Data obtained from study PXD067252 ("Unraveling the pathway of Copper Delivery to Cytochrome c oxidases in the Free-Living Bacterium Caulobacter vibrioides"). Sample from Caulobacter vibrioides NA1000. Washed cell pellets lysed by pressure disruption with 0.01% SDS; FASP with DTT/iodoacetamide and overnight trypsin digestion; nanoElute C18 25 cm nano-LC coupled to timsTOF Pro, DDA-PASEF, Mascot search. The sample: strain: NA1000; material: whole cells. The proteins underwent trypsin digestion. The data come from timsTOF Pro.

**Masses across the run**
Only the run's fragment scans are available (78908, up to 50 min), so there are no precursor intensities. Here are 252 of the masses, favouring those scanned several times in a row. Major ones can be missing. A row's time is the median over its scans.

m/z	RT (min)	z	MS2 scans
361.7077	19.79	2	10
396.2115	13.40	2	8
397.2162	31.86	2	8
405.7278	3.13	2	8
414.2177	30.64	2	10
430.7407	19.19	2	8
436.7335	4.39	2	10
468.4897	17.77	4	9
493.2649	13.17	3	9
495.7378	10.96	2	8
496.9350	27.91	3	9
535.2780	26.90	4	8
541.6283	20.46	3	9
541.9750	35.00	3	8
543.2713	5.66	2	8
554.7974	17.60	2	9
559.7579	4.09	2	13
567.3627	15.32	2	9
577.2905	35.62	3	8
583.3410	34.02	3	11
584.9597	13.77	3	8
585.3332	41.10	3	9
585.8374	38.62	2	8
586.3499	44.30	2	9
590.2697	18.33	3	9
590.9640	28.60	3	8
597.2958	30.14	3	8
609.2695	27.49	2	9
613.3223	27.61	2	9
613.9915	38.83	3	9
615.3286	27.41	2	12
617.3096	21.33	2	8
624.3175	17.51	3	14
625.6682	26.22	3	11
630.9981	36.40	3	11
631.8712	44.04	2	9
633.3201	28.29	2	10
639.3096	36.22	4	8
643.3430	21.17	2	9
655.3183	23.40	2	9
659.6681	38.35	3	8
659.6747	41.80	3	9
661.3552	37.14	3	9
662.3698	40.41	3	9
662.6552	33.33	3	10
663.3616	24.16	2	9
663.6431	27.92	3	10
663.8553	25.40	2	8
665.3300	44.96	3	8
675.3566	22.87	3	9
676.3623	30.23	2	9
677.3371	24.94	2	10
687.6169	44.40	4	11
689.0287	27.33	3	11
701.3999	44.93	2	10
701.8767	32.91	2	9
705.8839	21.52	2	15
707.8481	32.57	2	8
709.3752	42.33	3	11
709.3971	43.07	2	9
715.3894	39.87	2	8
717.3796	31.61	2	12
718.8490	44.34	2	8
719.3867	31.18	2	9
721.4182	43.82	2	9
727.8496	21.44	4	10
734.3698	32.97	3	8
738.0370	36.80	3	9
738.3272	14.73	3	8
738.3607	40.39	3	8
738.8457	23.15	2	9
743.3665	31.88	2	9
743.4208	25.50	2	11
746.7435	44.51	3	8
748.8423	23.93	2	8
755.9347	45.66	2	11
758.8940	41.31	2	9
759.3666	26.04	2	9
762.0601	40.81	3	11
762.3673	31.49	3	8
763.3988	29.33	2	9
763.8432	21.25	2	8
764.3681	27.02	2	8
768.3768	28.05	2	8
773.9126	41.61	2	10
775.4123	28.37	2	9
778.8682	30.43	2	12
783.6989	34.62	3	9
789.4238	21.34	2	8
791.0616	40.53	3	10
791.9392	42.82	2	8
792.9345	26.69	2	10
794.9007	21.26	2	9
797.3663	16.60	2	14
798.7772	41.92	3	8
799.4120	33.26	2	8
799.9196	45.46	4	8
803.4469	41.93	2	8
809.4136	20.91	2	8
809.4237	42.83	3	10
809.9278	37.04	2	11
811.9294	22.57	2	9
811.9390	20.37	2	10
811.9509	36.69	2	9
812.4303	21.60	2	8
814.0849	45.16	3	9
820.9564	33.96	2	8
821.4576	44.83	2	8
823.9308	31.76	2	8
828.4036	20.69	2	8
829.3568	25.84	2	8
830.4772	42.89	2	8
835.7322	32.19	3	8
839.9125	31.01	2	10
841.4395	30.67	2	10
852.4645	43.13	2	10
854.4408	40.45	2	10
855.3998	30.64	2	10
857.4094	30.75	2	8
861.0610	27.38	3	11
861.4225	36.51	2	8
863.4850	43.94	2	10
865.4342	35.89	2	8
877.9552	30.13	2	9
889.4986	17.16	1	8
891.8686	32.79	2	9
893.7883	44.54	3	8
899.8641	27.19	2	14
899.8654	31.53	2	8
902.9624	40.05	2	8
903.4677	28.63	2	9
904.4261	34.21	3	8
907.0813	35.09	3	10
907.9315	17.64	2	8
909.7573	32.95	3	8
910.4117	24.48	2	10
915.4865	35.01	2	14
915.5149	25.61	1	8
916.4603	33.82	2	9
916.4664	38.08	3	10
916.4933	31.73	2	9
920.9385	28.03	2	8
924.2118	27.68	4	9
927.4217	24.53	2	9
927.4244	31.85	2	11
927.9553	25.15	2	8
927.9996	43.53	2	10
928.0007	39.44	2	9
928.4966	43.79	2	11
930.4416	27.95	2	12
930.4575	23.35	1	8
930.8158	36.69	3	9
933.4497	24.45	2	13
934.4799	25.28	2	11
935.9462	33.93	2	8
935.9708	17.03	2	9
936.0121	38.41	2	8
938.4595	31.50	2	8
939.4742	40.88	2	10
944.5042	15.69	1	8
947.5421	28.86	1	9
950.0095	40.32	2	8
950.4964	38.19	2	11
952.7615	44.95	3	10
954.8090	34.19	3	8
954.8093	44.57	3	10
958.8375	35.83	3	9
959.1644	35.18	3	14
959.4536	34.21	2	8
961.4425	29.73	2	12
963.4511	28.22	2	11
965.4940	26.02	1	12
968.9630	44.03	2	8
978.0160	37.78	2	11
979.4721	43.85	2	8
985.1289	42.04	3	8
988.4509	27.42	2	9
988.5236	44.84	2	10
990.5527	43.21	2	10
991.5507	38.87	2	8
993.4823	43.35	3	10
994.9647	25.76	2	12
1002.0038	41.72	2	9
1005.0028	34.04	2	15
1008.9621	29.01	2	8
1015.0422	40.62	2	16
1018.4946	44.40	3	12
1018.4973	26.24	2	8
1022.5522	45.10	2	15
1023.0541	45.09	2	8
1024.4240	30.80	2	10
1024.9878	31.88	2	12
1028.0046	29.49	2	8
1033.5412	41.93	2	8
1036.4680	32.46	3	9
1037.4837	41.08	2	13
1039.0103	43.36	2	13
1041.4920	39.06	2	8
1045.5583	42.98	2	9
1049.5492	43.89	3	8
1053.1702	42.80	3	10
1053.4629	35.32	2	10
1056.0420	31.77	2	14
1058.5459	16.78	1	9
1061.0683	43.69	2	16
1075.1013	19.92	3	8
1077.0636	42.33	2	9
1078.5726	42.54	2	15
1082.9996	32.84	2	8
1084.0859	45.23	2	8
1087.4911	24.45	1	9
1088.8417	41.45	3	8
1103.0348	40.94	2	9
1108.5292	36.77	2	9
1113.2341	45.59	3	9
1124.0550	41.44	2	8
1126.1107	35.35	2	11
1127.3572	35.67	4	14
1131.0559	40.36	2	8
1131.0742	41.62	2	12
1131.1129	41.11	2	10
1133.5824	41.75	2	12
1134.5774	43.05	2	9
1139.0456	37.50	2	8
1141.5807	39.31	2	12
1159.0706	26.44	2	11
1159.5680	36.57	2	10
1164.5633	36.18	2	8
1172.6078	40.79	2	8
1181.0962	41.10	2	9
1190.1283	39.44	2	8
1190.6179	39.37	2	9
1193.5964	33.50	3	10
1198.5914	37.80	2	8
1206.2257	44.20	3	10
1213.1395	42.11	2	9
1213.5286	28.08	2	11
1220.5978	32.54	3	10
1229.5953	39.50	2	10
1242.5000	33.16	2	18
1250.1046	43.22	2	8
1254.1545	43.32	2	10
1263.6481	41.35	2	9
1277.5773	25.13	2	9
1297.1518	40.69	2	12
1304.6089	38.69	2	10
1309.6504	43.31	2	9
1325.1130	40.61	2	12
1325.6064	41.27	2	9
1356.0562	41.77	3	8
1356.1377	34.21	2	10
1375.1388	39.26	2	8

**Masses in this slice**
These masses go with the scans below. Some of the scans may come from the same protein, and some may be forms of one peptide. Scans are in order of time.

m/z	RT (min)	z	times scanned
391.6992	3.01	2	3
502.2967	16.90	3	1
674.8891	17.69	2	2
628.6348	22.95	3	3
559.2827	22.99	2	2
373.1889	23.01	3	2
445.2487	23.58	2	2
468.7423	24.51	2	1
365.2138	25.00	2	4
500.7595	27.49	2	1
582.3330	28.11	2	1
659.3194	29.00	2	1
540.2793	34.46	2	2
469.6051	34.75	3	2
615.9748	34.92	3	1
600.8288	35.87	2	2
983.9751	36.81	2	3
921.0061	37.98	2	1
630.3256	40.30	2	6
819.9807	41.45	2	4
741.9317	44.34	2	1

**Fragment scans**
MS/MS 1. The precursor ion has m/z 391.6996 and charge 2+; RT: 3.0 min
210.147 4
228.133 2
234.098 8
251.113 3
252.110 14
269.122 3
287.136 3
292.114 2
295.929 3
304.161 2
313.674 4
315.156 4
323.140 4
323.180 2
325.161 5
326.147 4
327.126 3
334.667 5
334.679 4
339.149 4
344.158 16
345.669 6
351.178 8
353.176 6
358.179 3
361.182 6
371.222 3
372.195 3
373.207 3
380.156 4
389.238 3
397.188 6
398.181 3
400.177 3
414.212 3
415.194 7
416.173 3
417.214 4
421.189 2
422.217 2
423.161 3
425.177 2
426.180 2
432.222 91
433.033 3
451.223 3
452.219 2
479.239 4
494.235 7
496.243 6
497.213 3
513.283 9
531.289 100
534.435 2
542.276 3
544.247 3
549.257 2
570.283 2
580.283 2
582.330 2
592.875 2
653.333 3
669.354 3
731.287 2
Assignment: GGHVAGER
Reliability: 99%
Protein: hydroxymethylpyrimidine kinase (CCNA_03331, A0A0H3CC24)
Interpreted peaks:
  531.289 y5+
  432.222 y4+
  344.158 y3-NH3+
  252.110 b3+
  513.283 y5-H2O+
  351.178 b4+
  234.098 b3-H2O+
  415.194 y4-NH3+
  361.182 y3+
  334.679 y6++
  479.239 b6+
  414.212 y4-H2O+
  287.136 y2-NH3+
  422.217 b5+
  228.133 internal VAG
  304.161 y2+

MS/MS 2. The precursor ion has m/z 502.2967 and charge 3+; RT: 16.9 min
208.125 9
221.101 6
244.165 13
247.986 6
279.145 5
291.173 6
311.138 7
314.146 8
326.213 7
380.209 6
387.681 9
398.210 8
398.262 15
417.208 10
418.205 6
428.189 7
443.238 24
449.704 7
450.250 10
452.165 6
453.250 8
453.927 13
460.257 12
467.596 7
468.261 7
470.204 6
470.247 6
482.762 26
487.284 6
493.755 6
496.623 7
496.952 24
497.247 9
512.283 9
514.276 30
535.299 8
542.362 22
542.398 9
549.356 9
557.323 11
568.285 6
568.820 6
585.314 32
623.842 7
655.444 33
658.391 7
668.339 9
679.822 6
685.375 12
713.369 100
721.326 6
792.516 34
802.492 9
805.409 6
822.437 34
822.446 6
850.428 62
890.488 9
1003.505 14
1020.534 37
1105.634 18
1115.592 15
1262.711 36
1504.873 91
Assignment: RANTAAQHLGLKPK
Reliability: 99%
Protein: Exopolyphosphatase (ppx1, A0A0H3C928)
Interpreted peaks:
  713.369 b7+
  1504.873 precursor+
  850.428 b8+
  1020.534 b10+
  792.516 y7+
  822.437 a8+
  655.444 y6+
  585.314 b6+
  514.276 b5+
  443.238 b4+
  542.362 y5+
  1115.592 b11-H2O+
  1003.505 b10-NH3+
  244.165 y2+
  685.375 a7+
  417.208 b8-NH3++
  497.247 b5-NH3+
  496.623 precursor-NH3+++
  568.285 b6-NH3+

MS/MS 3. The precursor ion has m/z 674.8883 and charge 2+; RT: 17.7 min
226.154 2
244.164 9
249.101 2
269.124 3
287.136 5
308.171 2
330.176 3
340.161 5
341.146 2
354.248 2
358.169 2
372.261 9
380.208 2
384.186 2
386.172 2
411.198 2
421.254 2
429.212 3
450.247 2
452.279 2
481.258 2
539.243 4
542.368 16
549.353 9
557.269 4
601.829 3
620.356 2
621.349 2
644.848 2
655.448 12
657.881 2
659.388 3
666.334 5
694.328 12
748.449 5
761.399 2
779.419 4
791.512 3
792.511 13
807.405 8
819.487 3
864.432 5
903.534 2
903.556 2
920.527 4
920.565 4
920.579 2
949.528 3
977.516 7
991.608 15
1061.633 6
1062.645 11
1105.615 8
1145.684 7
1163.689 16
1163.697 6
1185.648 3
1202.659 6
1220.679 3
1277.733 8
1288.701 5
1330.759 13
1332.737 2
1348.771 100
Relative to scan 2, the neutral mass is about 156.11 Da lighter. The peaks in common include scan 2's y2+, y5+, y6+ and y7+. Shifted by that mass: scan 2's b4+ to 287.136 (b3+ here), b5+ to 358.169 (b4+ here), b6+ to 429.212 (b5+ here), b7+ to 557.269 (b6+ here), b8+ to 694.328 (b7+ here).
Assignment: ANTAAQHLGLKPK
Reliability: 99%
Protein: Exopolyphosphatase (ppx1, A0A0H3C928)
Interpreted peaks:
  1348.771 precursor+
  542.368 y5+
  1163.689 y11+
  991.608 y9+
  792.511 y7+
  655.448 y6+
  694.328 b7+
  1062.645 y10+
  372.261 y3+
  244.164 y2+
  1277.733 y12+
  1105.615 b11+
  807.405 b8+
  1145.684 y11-H2O+
  977.516 b10+
  1202.659 b12+
  666.334 a7+
  287.136 b3+
  340.161 b4-H2O+
  864.432 b9+
  557.269 b6+
  920.565 y8+
  779.419 a8+
  429.212 b5+
  269.124 b3-H2O+
  1185.648 b12-NH3+
  601.829 b12++
  949.528 a10+
  330.176 a4+
  411.198 b5-H2O+
  903.534 y8-NH3+
  450.247 internal AQHL
  358.169 b4+
  341.146 b4-NH3+
  354.248 y3-H2O+
  421.254 internal HLGL
  308.171 internal HLG
  452.279 y8-NH3++
  226.154 y2-H2O+

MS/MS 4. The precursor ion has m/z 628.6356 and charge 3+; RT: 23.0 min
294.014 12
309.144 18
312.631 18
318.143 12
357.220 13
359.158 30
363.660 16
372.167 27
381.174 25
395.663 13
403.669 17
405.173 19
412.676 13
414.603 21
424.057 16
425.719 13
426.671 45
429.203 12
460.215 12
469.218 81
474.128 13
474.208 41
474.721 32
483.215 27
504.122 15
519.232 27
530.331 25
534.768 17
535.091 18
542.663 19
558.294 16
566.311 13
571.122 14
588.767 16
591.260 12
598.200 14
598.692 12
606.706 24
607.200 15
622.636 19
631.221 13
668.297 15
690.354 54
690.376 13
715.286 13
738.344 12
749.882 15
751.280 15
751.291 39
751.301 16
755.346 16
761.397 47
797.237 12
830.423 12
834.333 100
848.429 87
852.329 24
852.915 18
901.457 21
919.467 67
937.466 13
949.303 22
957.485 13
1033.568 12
Assignment: HTHGTGC[Carbamidomethyl]TLASAC[Carbamidomethyl]AAGLAK
Reliability: 90%
Protein: hydroxymethylpyrimidine kinase (CCNA_03331, A0A0H3CC24)
Interpreted peaks:
  834.333 b8-H2O+
  848.429 y9+
  919.467 y10+
  690.354 y7+
  761.397 y8+
  426.671 b8++
  474.208 b9-H2O++
  751.291 b7+
  483.215 b9++
  530.331 y6+
  852.329 b8+
  901.457 y10-H2O+
  622.636 precursor-H2O+++
  588.767 b12-H2O++
  558.294 y12-H2O++
  591.260 b6+
  830.423 y9-H2O+

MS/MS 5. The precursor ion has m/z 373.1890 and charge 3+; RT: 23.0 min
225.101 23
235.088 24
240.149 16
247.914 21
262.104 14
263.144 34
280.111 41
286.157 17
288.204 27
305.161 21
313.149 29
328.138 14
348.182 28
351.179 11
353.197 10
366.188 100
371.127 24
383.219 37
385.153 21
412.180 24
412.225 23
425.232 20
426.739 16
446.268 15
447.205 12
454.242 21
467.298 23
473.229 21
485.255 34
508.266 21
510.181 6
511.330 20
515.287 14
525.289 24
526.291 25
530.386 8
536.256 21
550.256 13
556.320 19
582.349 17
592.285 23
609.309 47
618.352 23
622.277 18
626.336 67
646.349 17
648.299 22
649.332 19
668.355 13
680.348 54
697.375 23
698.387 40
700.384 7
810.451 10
Assignment: C[Carbamidomethyl]FLATAAHAR
Reliability: 95%
Protein: Exopolyphosphatase (ppx1, A0A0H3C928)
Interpreted peaks:
  366.188 y3-NH3+
  626.336 y6+
  680.348 y7-NH3+
  609.309 y6-NH3+
  280.111 a2+
  383.219 y3+
  263.144 y5++
  525.289 y5+
  697.375 y7+
  508.266 y5-NH3+
  305.161 y6-NH3++
  351.179 internal AAHA
  810.451 y8+

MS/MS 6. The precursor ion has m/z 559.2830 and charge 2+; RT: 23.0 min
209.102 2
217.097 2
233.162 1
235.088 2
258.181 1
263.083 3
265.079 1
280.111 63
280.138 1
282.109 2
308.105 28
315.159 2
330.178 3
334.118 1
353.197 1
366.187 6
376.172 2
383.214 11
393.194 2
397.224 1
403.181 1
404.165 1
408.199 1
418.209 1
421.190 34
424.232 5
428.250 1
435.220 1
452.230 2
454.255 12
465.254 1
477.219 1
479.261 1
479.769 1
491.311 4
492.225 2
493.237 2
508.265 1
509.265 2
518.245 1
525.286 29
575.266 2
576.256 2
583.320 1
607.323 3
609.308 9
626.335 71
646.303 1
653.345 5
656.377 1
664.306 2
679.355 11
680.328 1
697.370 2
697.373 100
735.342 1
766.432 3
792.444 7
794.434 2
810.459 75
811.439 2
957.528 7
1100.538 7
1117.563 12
The same neutral mass as scan 5, at another charge and at about the same time. Recurring here: that scan's y3+, y5+, y6+, y7+ and y8+.
Assignment: C[Carbamidomethyl]FLATAAHAR
Reliability: 99%
Protein: Exopolyphosphatase (ppx1, A0A0H3C928)
Interpreted peaks:
  697.373 y7+
  810.459 y8+
  626.335 y6+
  280.111 a2+
  421.190 b3+
  525.286 y5+
  308.105 b2+
  454.255 y4+
  679.355 y7-H2O+
  383.214 y3+
  609.308 y6-NH3+
  957.528 y9+
  792.444 y8-H2O+
  366.187 y3-NH3+
  575.266 b5-H2O+
  492.225 b4+
  209.102 internal AH
  393.194 a3+
  664.306 b6+
  735.342 b7+
  508.265 y5-NH3+
  280.138 internal AAH
  646.303 b6-H2O+
  397.224 y8-NH3++
  479.261 y9++
  403.181 b3-H2O+

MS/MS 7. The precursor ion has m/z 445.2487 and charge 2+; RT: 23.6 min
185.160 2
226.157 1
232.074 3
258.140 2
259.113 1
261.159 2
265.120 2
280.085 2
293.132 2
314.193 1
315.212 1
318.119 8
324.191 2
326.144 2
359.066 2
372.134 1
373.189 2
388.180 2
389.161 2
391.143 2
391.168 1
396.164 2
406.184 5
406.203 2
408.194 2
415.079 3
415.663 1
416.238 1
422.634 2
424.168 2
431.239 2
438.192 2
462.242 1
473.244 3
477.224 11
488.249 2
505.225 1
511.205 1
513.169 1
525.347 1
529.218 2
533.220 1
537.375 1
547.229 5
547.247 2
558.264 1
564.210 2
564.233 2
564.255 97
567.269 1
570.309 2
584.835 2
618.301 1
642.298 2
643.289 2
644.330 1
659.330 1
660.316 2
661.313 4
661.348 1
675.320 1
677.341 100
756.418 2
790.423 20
Assignment: VLISAAC[Carbamidomethyl]R
Reliability: 99%
Protein: Exopolyphosphatase (ppx1, A0A0H3C928)
Interpreted peaks:
  677.341 y6+
  564.255 y5+
  790.423 y7+
  477.224 y4+
  318.119 y2-NH3+
  406.184 y3+
  547.229 y5-NH3+
  232.074 internal AC[Carbamidomethyl]
  389.161 y3-NH3+
  660.316 y6-NH3+
  659.330 y6-H2O+

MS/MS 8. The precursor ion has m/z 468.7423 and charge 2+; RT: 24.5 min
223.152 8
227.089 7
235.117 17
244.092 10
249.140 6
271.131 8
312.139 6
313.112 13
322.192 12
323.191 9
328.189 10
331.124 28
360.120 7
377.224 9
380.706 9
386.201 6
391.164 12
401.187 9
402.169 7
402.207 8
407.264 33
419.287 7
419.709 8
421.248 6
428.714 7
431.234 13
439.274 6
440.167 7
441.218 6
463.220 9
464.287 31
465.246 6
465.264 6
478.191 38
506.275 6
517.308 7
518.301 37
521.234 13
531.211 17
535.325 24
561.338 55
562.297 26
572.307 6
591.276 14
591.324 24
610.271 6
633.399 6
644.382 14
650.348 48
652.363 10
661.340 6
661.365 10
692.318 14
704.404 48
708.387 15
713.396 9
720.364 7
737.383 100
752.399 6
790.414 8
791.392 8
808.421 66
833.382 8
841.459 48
Assignment: GAASDQFLK
Reliability: 99%
Protein: Bifunctional enzyme IspD/IspF (ispDF, B8GW85)
Interpreted peaks:
  737.383 y6+
  808.421 y7+
  650.348 y5+
  478.191 internal SDQF
  518.301 y4-NH3+
  407.264 y3+
  331.124 internal SDQ
  535.325 y4+
  313.112 internal SDQ-H2O
  431.234 y8-H2O++
  391.164 internal DQF
  791.392 y7-NH3+
  790.414 y7-H2O+
  720.364 y6-NH3+

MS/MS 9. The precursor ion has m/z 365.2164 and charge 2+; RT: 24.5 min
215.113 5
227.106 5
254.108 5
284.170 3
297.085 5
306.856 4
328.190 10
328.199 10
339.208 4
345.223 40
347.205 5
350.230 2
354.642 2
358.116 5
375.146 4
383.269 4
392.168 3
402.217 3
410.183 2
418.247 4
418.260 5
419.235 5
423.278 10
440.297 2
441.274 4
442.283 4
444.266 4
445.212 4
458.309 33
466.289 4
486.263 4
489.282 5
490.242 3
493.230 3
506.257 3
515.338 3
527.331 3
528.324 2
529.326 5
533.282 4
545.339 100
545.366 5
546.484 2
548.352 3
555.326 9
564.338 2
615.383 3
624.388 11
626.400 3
Assignment: SPSLLGR
Reliability: 90%
Protein: Exopolyphosphatase (ppx1, A0A0H3C928)
Interpreted peaks:
  545.339 y5+
  345.223 y3+
  458.309 y4+
  624.388 y6-H2O+
  328.199 y3-NH3+
  215.113 y2-NH3+
  441.274 y4-NH3+
  527.331 y5-H2O+
  528.324 y5-NH3+
  440.297 y4-H2O+

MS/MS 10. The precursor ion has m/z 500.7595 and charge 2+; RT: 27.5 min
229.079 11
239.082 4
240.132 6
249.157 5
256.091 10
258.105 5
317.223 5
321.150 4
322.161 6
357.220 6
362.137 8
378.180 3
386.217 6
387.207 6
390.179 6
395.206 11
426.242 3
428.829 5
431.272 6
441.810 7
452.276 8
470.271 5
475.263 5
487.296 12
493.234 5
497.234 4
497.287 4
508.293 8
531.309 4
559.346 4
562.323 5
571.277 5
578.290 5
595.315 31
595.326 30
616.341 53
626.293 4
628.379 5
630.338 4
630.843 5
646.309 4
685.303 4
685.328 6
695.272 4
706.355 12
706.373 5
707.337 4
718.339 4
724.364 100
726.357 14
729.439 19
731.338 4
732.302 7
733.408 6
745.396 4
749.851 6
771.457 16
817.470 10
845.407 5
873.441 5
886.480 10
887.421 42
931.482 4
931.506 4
Assignment: LYESLGYR
Reliability: 99%
Protein: Acetyltransferase (CCNA_02731, A0A0H3CCY3)
Interpreted peaks:
  724.364 y6+
  887.421 y7+
  595.315 y5+
  706.355 y6-H2O+
  395.206 y3+
  508.293 y4+
  249.157 a2+
  493.234 b4+
  578.290 y5-NH3+
  321.150 y2-NH3+
  707.337 y6-NH3+
  378.180 y3-NH3+

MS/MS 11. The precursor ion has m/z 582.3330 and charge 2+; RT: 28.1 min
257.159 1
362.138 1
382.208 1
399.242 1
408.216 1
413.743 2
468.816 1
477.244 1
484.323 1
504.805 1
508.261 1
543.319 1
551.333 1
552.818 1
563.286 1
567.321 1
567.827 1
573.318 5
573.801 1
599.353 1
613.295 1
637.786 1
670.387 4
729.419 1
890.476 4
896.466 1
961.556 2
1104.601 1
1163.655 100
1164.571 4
Assignment: RIEISAYGVR
Reliability: 90%
Protein: Exopolyphosphatase (ppx1, A0A0H3C928)
Interpreted peaks:
  1163.655 precursor+
  573.318 precursor-H2O++
  890.476 b8+
  670.387 b6+
  399.242 b3+
  382.208 b3-NH3+
  257.159 y2-NH3+
  599.353 b5+
  477.244 y4-NH3+
  408.216 b7-H2O++

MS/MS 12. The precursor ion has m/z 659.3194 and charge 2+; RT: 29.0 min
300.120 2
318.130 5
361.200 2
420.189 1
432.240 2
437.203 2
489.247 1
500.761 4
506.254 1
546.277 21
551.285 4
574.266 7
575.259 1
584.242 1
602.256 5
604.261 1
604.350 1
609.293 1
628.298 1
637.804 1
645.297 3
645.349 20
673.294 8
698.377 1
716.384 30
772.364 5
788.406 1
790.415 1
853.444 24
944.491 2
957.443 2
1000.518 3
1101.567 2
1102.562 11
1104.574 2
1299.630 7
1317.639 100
Assignment: TDTFHAVGGAWR
Reliability: 99%
Protein: Exopolyphosphatase (ppx1, A0A0H3C928)
Interpreted peaks:
  1317.639 precursor+
  716.384 y7+
  853.444 y8+
  546.277 y5+
  645.349 y6+
  673.294 b6+
  574.266 a5+
  318.130 b3+
  602.256 b5+
  772.364 b7+
  551.285 y10++
  500.761 y9++
  645.297 a6+
  1000.518 y9+
  361.200 y2+
  432.240 y3+
  1101.567 y10+
  957.443 b10+
  300.120 b3-H2O+
  584.242 b5-H2O+

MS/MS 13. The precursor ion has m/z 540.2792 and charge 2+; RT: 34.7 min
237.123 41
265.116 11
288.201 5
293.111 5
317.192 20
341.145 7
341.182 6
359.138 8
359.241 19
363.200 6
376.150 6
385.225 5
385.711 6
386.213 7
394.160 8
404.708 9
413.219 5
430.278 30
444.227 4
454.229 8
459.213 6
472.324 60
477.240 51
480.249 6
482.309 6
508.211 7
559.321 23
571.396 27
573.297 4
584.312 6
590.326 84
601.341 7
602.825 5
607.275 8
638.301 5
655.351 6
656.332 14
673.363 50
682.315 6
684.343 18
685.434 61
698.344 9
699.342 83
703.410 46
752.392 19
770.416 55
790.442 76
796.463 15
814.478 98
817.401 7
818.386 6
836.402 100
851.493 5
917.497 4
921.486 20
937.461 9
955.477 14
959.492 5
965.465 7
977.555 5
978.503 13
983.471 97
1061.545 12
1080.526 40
Assignment: unassigned
A peptide near this m/z would explain some peaks: TYENVLALR/2 at m/z 539.80, with b2+ 265.116, y2+ 288.201, y3+ 359.241, b3+ 394.160, y4+ 472.324, y5+ 571.396, b5+ 607.275, y6+ 685.434, y7+ 814.478

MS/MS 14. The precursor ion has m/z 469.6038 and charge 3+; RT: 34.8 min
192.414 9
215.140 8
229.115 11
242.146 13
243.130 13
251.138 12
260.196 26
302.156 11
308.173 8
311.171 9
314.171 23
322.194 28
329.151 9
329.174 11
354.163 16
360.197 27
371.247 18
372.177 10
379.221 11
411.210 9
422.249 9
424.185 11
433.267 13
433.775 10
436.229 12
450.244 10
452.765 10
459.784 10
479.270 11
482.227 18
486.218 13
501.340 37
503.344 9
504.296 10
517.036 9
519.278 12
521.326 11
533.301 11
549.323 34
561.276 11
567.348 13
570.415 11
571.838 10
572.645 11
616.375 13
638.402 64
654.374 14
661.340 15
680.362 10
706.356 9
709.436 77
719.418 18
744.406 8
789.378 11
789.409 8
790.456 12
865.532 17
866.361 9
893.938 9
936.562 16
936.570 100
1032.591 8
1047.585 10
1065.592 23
Assignment: VEIEAGVAHIQLK
Reliability: 99%
Protein: Delta 3,5-delta2,4-dienoyl-CoA isomerase (CCNA_00358, A0A0H3C541)
Interpreted peaks:
  709.436 y6+
  638.402 y5+
  501.340 y4+
  260.196 y2+
  314.171 internal IEA
  1065.592 y10+
  865.532 y8+
  936.562 y9+
  654.374 y12++
  433.267 y8++
  229.115 b2+
  533.301 y10++
  372.177 internal EIE
  1047.585 y10-H2O+
  450.244 internal AHIQ
  680.362 b7-H2O+
  308.173 internal VAH

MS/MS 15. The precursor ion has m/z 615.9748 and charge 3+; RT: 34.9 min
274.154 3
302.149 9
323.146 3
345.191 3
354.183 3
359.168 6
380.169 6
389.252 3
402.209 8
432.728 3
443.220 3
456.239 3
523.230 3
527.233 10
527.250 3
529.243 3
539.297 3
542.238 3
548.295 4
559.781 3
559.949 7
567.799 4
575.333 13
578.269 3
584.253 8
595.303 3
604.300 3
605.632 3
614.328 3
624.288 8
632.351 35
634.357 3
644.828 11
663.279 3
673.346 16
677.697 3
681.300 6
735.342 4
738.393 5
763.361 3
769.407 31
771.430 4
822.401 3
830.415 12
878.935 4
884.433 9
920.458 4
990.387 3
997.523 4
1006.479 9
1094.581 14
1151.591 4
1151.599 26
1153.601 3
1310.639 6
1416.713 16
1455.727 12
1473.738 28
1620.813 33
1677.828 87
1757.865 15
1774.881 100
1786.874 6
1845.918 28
Assignment: APGFGAGHGPLDHGWTLR
Reliability: 99%
Protein: hydroxymethylpyrimidine kinase (CCNA_03331, A0A0H3CC24)
Interpreted peaks:
  1774.881 y17+
  1677.828 y16+
  632.351 y5+
  1620.813 y15+
  769.407 y6+
  1845.918 precursor+
  1473.738 y14+
  1151.599 y10+
  673.346 y12++
  1416.713 y13+
  1757.865 y17-NH3+
  1094.581 y9+
  575.333 y4+
  830.415 y16-H2O++
  1455.727 y14-H2O+
  644.828 y11++
  302.149 internal PGF
  884.433 y7+
  559.949 y16+++
  567.799 y10-NH3++
  997.523 y8+
  878.935 y17-H2O++
  323.146 internal GAGH
  389.252 y3+

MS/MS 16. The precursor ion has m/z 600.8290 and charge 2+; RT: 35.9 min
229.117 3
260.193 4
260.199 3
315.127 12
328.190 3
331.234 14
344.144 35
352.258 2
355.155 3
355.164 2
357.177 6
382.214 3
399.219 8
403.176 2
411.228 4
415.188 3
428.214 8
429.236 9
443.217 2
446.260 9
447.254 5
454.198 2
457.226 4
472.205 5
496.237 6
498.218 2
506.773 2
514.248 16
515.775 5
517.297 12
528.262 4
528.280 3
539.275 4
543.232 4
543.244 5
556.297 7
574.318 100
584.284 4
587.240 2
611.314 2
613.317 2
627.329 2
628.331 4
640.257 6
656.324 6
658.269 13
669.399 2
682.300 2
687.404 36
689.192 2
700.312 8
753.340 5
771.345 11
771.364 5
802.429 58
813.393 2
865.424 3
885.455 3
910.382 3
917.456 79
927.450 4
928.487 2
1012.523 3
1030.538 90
Assignment: AVLDDIGADAIK
Reliability: 99%
Protein: hydroxymethylpyrimidine kinase (CCNA_03331, A0A0H3CC24)
Interpreted peaks:
  574.318 y6+
  1030.538 y10+
  917.456 y9+
  802.429 y8+
  687.404 y7+
  344.144 internal LDD
  514.248 b5+
  331.234 y3+
  315.127 internal GADA
  517.297 y5+
  446.260 y4+
  429.236 y4-NH3+
  399.219 b4+
  556.297 y11-H2O++
  357.177 internal DIGA
  496.237 b5-H2O+
  515.775 y10++
  457.226 internal LDDI
  229.117 internal LD
  260.199 y2+
  1012.523 y10-H2O+
  669.399 y7-H2O+
  627.329 b6+
  506.773 y10-H2O++

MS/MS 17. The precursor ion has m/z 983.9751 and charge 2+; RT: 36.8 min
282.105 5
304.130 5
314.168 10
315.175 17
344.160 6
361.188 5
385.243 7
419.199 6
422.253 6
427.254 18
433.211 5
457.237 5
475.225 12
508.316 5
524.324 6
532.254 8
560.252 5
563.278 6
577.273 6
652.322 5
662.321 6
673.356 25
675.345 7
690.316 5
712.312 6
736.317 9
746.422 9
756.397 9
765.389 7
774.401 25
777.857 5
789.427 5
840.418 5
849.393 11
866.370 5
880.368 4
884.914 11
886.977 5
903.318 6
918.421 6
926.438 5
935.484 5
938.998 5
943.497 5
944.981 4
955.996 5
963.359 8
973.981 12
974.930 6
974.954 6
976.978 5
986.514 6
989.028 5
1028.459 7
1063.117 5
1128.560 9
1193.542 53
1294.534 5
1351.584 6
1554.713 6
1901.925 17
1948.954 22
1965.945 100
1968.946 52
Assignment: VVDVLM[Oxidation]TPAGETTFEGER
Reliability: 90%
Protein: hydroxymethylpyrimidine kinase (CCNA_03331, A0A0H3CC24)
Interpreted peaks:
  1193.542 y11+
  774.401 b7+
  673.356 b6+
  427.254 internal VDVL
  475.225 internal DVLM[Oxidation]
  884.914 y16++
  314.168 b3+
  756.397 b7-H2O+
  1128.560 b11+
  974.954 precursor-H2O++
  1554.713 y14+
  344.160 y3-NH3+
  712.312 y13-H2O++
  777.857 y14++
  508.316 b5-H2O+
  361.188 y3+

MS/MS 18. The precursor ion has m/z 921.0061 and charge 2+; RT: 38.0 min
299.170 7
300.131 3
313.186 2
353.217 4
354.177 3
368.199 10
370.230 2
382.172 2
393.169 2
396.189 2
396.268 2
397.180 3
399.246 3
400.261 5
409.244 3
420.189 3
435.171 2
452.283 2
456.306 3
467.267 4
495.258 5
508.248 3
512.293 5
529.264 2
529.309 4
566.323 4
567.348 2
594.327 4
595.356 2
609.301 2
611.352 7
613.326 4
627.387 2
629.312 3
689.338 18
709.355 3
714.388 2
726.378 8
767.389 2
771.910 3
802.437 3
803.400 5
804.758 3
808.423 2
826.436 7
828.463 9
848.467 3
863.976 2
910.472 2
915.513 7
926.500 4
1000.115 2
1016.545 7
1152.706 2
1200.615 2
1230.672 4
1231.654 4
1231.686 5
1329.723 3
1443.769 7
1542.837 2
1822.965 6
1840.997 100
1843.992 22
Assignment: GGALVNVDVTLIC[Carbamidomethyl]ERPK
Reliability: 99%
Protein: Bifunctional enzyme IspD/IspF (ispDF, B8GW85)
Interpreted peaks:
  1840.997 precursor+
  689.338 y5+
  828.463 y14++
  726.378 b8+
  299.170 b4+
  611.352 b7+
  915.513 y7+
  1016.545 y8+
  1443.769 y12+
  495.258 b6-NH3+
  1231.686 y10+ isotope
  512.293 b6+
  400.261 y3+
  594.327 b7-NH3+
  529.309 y4+
  1230.672 y10+
  926.500 b10+
  771.910 y13++
  709.355 b8-NH3+
  1329.723 y11+
  802.437 y6+
  808.423 b9-NH3+
  863.976 y15++
  313.186 internal VNV
  1542.837 y13+

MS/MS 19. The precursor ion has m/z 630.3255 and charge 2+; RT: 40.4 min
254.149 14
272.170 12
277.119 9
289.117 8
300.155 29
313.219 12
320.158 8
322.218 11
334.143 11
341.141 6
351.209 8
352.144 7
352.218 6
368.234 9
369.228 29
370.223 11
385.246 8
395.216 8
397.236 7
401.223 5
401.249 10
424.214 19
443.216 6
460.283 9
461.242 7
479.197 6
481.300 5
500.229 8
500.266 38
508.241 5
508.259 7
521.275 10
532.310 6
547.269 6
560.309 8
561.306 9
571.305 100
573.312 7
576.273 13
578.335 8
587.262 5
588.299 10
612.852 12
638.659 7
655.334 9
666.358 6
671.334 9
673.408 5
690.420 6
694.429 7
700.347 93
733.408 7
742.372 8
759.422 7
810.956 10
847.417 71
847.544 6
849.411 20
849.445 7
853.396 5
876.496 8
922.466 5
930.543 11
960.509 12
Assignment: EGLLFEAMPPR
Reliability: 99%
Protein: Exopolyphosphatase (ppx1, A0A0H3C928)
Interpreted peaks:
  571.305 y5+
  700.347 y6+
  847.417 y7+
  500.266 y4+
  300.155 b3+
  369.228 y3+
  424.214 y7++
  960.509 y8+
  272.170 y2+
  277.119 internal FE
  671.334 b6-H2O+
  560.309 b5+
  742.372 b7-H2O+
  461.242 internal LFEA
  479.197 internal FEAM

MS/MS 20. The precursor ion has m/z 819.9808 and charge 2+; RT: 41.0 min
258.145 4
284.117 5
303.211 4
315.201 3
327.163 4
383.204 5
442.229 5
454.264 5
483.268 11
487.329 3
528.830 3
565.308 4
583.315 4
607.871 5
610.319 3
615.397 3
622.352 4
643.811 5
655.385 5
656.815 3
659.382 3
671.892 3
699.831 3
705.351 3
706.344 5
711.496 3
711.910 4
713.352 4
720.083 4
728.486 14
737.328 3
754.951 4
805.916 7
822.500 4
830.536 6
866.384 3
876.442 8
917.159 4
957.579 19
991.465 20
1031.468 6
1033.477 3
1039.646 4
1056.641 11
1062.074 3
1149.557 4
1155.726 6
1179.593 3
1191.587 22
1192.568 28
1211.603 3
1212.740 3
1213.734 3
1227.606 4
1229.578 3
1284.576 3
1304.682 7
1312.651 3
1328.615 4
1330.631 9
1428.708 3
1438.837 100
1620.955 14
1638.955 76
Assignment: LSPEGVVQTLQALKR
Reliability: 99%
Protein: Exopolyphosphatase (ppx1, A0A0H3C928)
Interpreted peaks:
  1438.837 y13+
  1638.955 precursor+
  957.579 y8+
  728.486 y6+
  1056.641 y9+
  1155.726 y10+
  583.315 b6+
  565.308 b6-H2O+
  303.211 y2+
  1039.646 y9-NH3+
  610.319 internal PEGVVQ
  487.329 y4+
  1213.734 y11+ isotope
  1212.740 y11+
  528.830 y9++
  615.397 y5+

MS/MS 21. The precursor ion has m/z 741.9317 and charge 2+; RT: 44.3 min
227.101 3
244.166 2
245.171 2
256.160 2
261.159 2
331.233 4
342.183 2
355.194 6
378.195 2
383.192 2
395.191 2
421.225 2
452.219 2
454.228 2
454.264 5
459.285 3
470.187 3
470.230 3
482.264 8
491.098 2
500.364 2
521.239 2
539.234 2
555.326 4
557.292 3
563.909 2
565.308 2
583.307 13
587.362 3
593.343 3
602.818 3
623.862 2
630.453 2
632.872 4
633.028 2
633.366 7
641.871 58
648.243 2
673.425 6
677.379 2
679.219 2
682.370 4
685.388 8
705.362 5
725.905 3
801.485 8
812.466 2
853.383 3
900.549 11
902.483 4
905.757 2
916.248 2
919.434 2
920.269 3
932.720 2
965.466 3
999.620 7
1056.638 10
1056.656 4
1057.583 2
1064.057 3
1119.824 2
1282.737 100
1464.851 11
Relative to scan 20, this peptide measures about 156.10 Da lighter. Shared peaks include that scan's b6+. Moved by the same mass: that scan's y4+ to 331.233 (y3+ here), y8+ to 801.485 (y7+ here), y9+ to 900.549 (y8+ here), y10+ to 999.620 (y9+ here), y11+ to 1056.638 (y10+ here).
Assignment: LSPEGVVQTLQALK
Reliability: 99%
Protein: Exopolyphosphatase (ppx1, A0A0H3C928)
Interpreted peaks:
  1282.737 y12+
  641.871 y12++
  583.307 b6+
  900.549 y8+
  1056.638 y10+
  482.264 internal PEGVV
  685.388 y13++
  801.485 y7+
  633.366 y12-NH3++
  999.620 y9+
  673.425 y6+
  682.370 b7+
  632.872 y12-H2O++
  331.233 y3+
  459.285 y4+
  227.101 internal PE
  593.343 y11++
  383.192 internal PEGV

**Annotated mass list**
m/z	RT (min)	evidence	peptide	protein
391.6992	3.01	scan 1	GGHVAGER	hydroxymethylpyrimidine kinase (A0A0H3CC24)
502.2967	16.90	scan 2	RANTAAQHLGLKPK	ppx1
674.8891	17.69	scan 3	ANTAAQHLGLKPK	ppx1
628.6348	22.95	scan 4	HTHGTGC[Carbamidomethyl]TLASAC[Carbamidomethyl]AAGLAK	hydroxymethylpyrimidine kinase (A0A0H3CC24)
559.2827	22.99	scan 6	C[Carbamidomethyl]FLATAAHAR	ppx1
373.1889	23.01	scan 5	C[Carbamidomethyl]FLATAAHAR	ppx1
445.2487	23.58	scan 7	VLISAAC[Carbamidomethyl]R	ppx1
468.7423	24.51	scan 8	GAASDQFLK	ispDF
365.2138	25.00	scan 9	SPSLLGR	ppx1
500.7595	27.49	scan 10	LYESLGYR	Acetyltransferase (A0A0H3CCY3)
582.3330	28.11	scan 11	RIEISAYGVR	ppx1
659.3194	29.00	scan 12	TDTFHAVGGAWR	ppx1
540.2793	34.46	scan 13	unlabelled	-
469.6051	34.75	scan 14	VEIEAGVAHIQLK	Delta 3,5-delta2,4-dienoyl-CoA isomerase (A0A0H3C541)
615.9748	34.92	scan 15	APGFGAGHGPLDHGWTLR	hydroxymethylpyrimidine kinase (A0A0H3CC24)
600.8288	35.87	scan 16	AVLDDIGADAIK	hydroxymethylpyrimidine kinase (A0A0H3CC24)
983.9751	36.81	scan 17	VVDVLM[Oxidation]TPAGETTFEGER	hydroxymethylpyrimidine kinase (A0A0H3CC24)
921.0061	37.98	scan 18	GGALVNVDVTLIC[Carbamidomethyl]ERPK	ispDF
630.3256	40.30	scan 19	EGLLFEAMPPR	ppx1
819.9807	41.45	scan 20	LSPEGVVQTLQALKR	ppx1
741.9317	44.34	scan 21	LSPEGVVQTLQALK	ppx1

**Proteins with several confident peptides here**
- Scans 1, 4, 15, 16 and 17: 5 peptides of hydroxymethylpyrimidine kinase (CCNA_03331, A0A0H3CC24). These scans cover residues 69-80, 179-204, 209-227 and 249-266 of its 267 residues.
- Scans 2, 3, 5, 6, 7, 9, 11, 12, 19, 20 and 21: 10 peptides of Exopolyphosphatase (ppx1, A0A0H3C928). These scans cover residues 53-67, 199-210, 284-304, 353-360, 395-404, 446-452 and 482-495 of its 499 residues.
- Scans 8 and 18: 2 peptides of Bifunctional enzyme IspD/IspF (ispDF, B8GW85). These scans cover residues 294-302 and 312-328 of its 382 residues.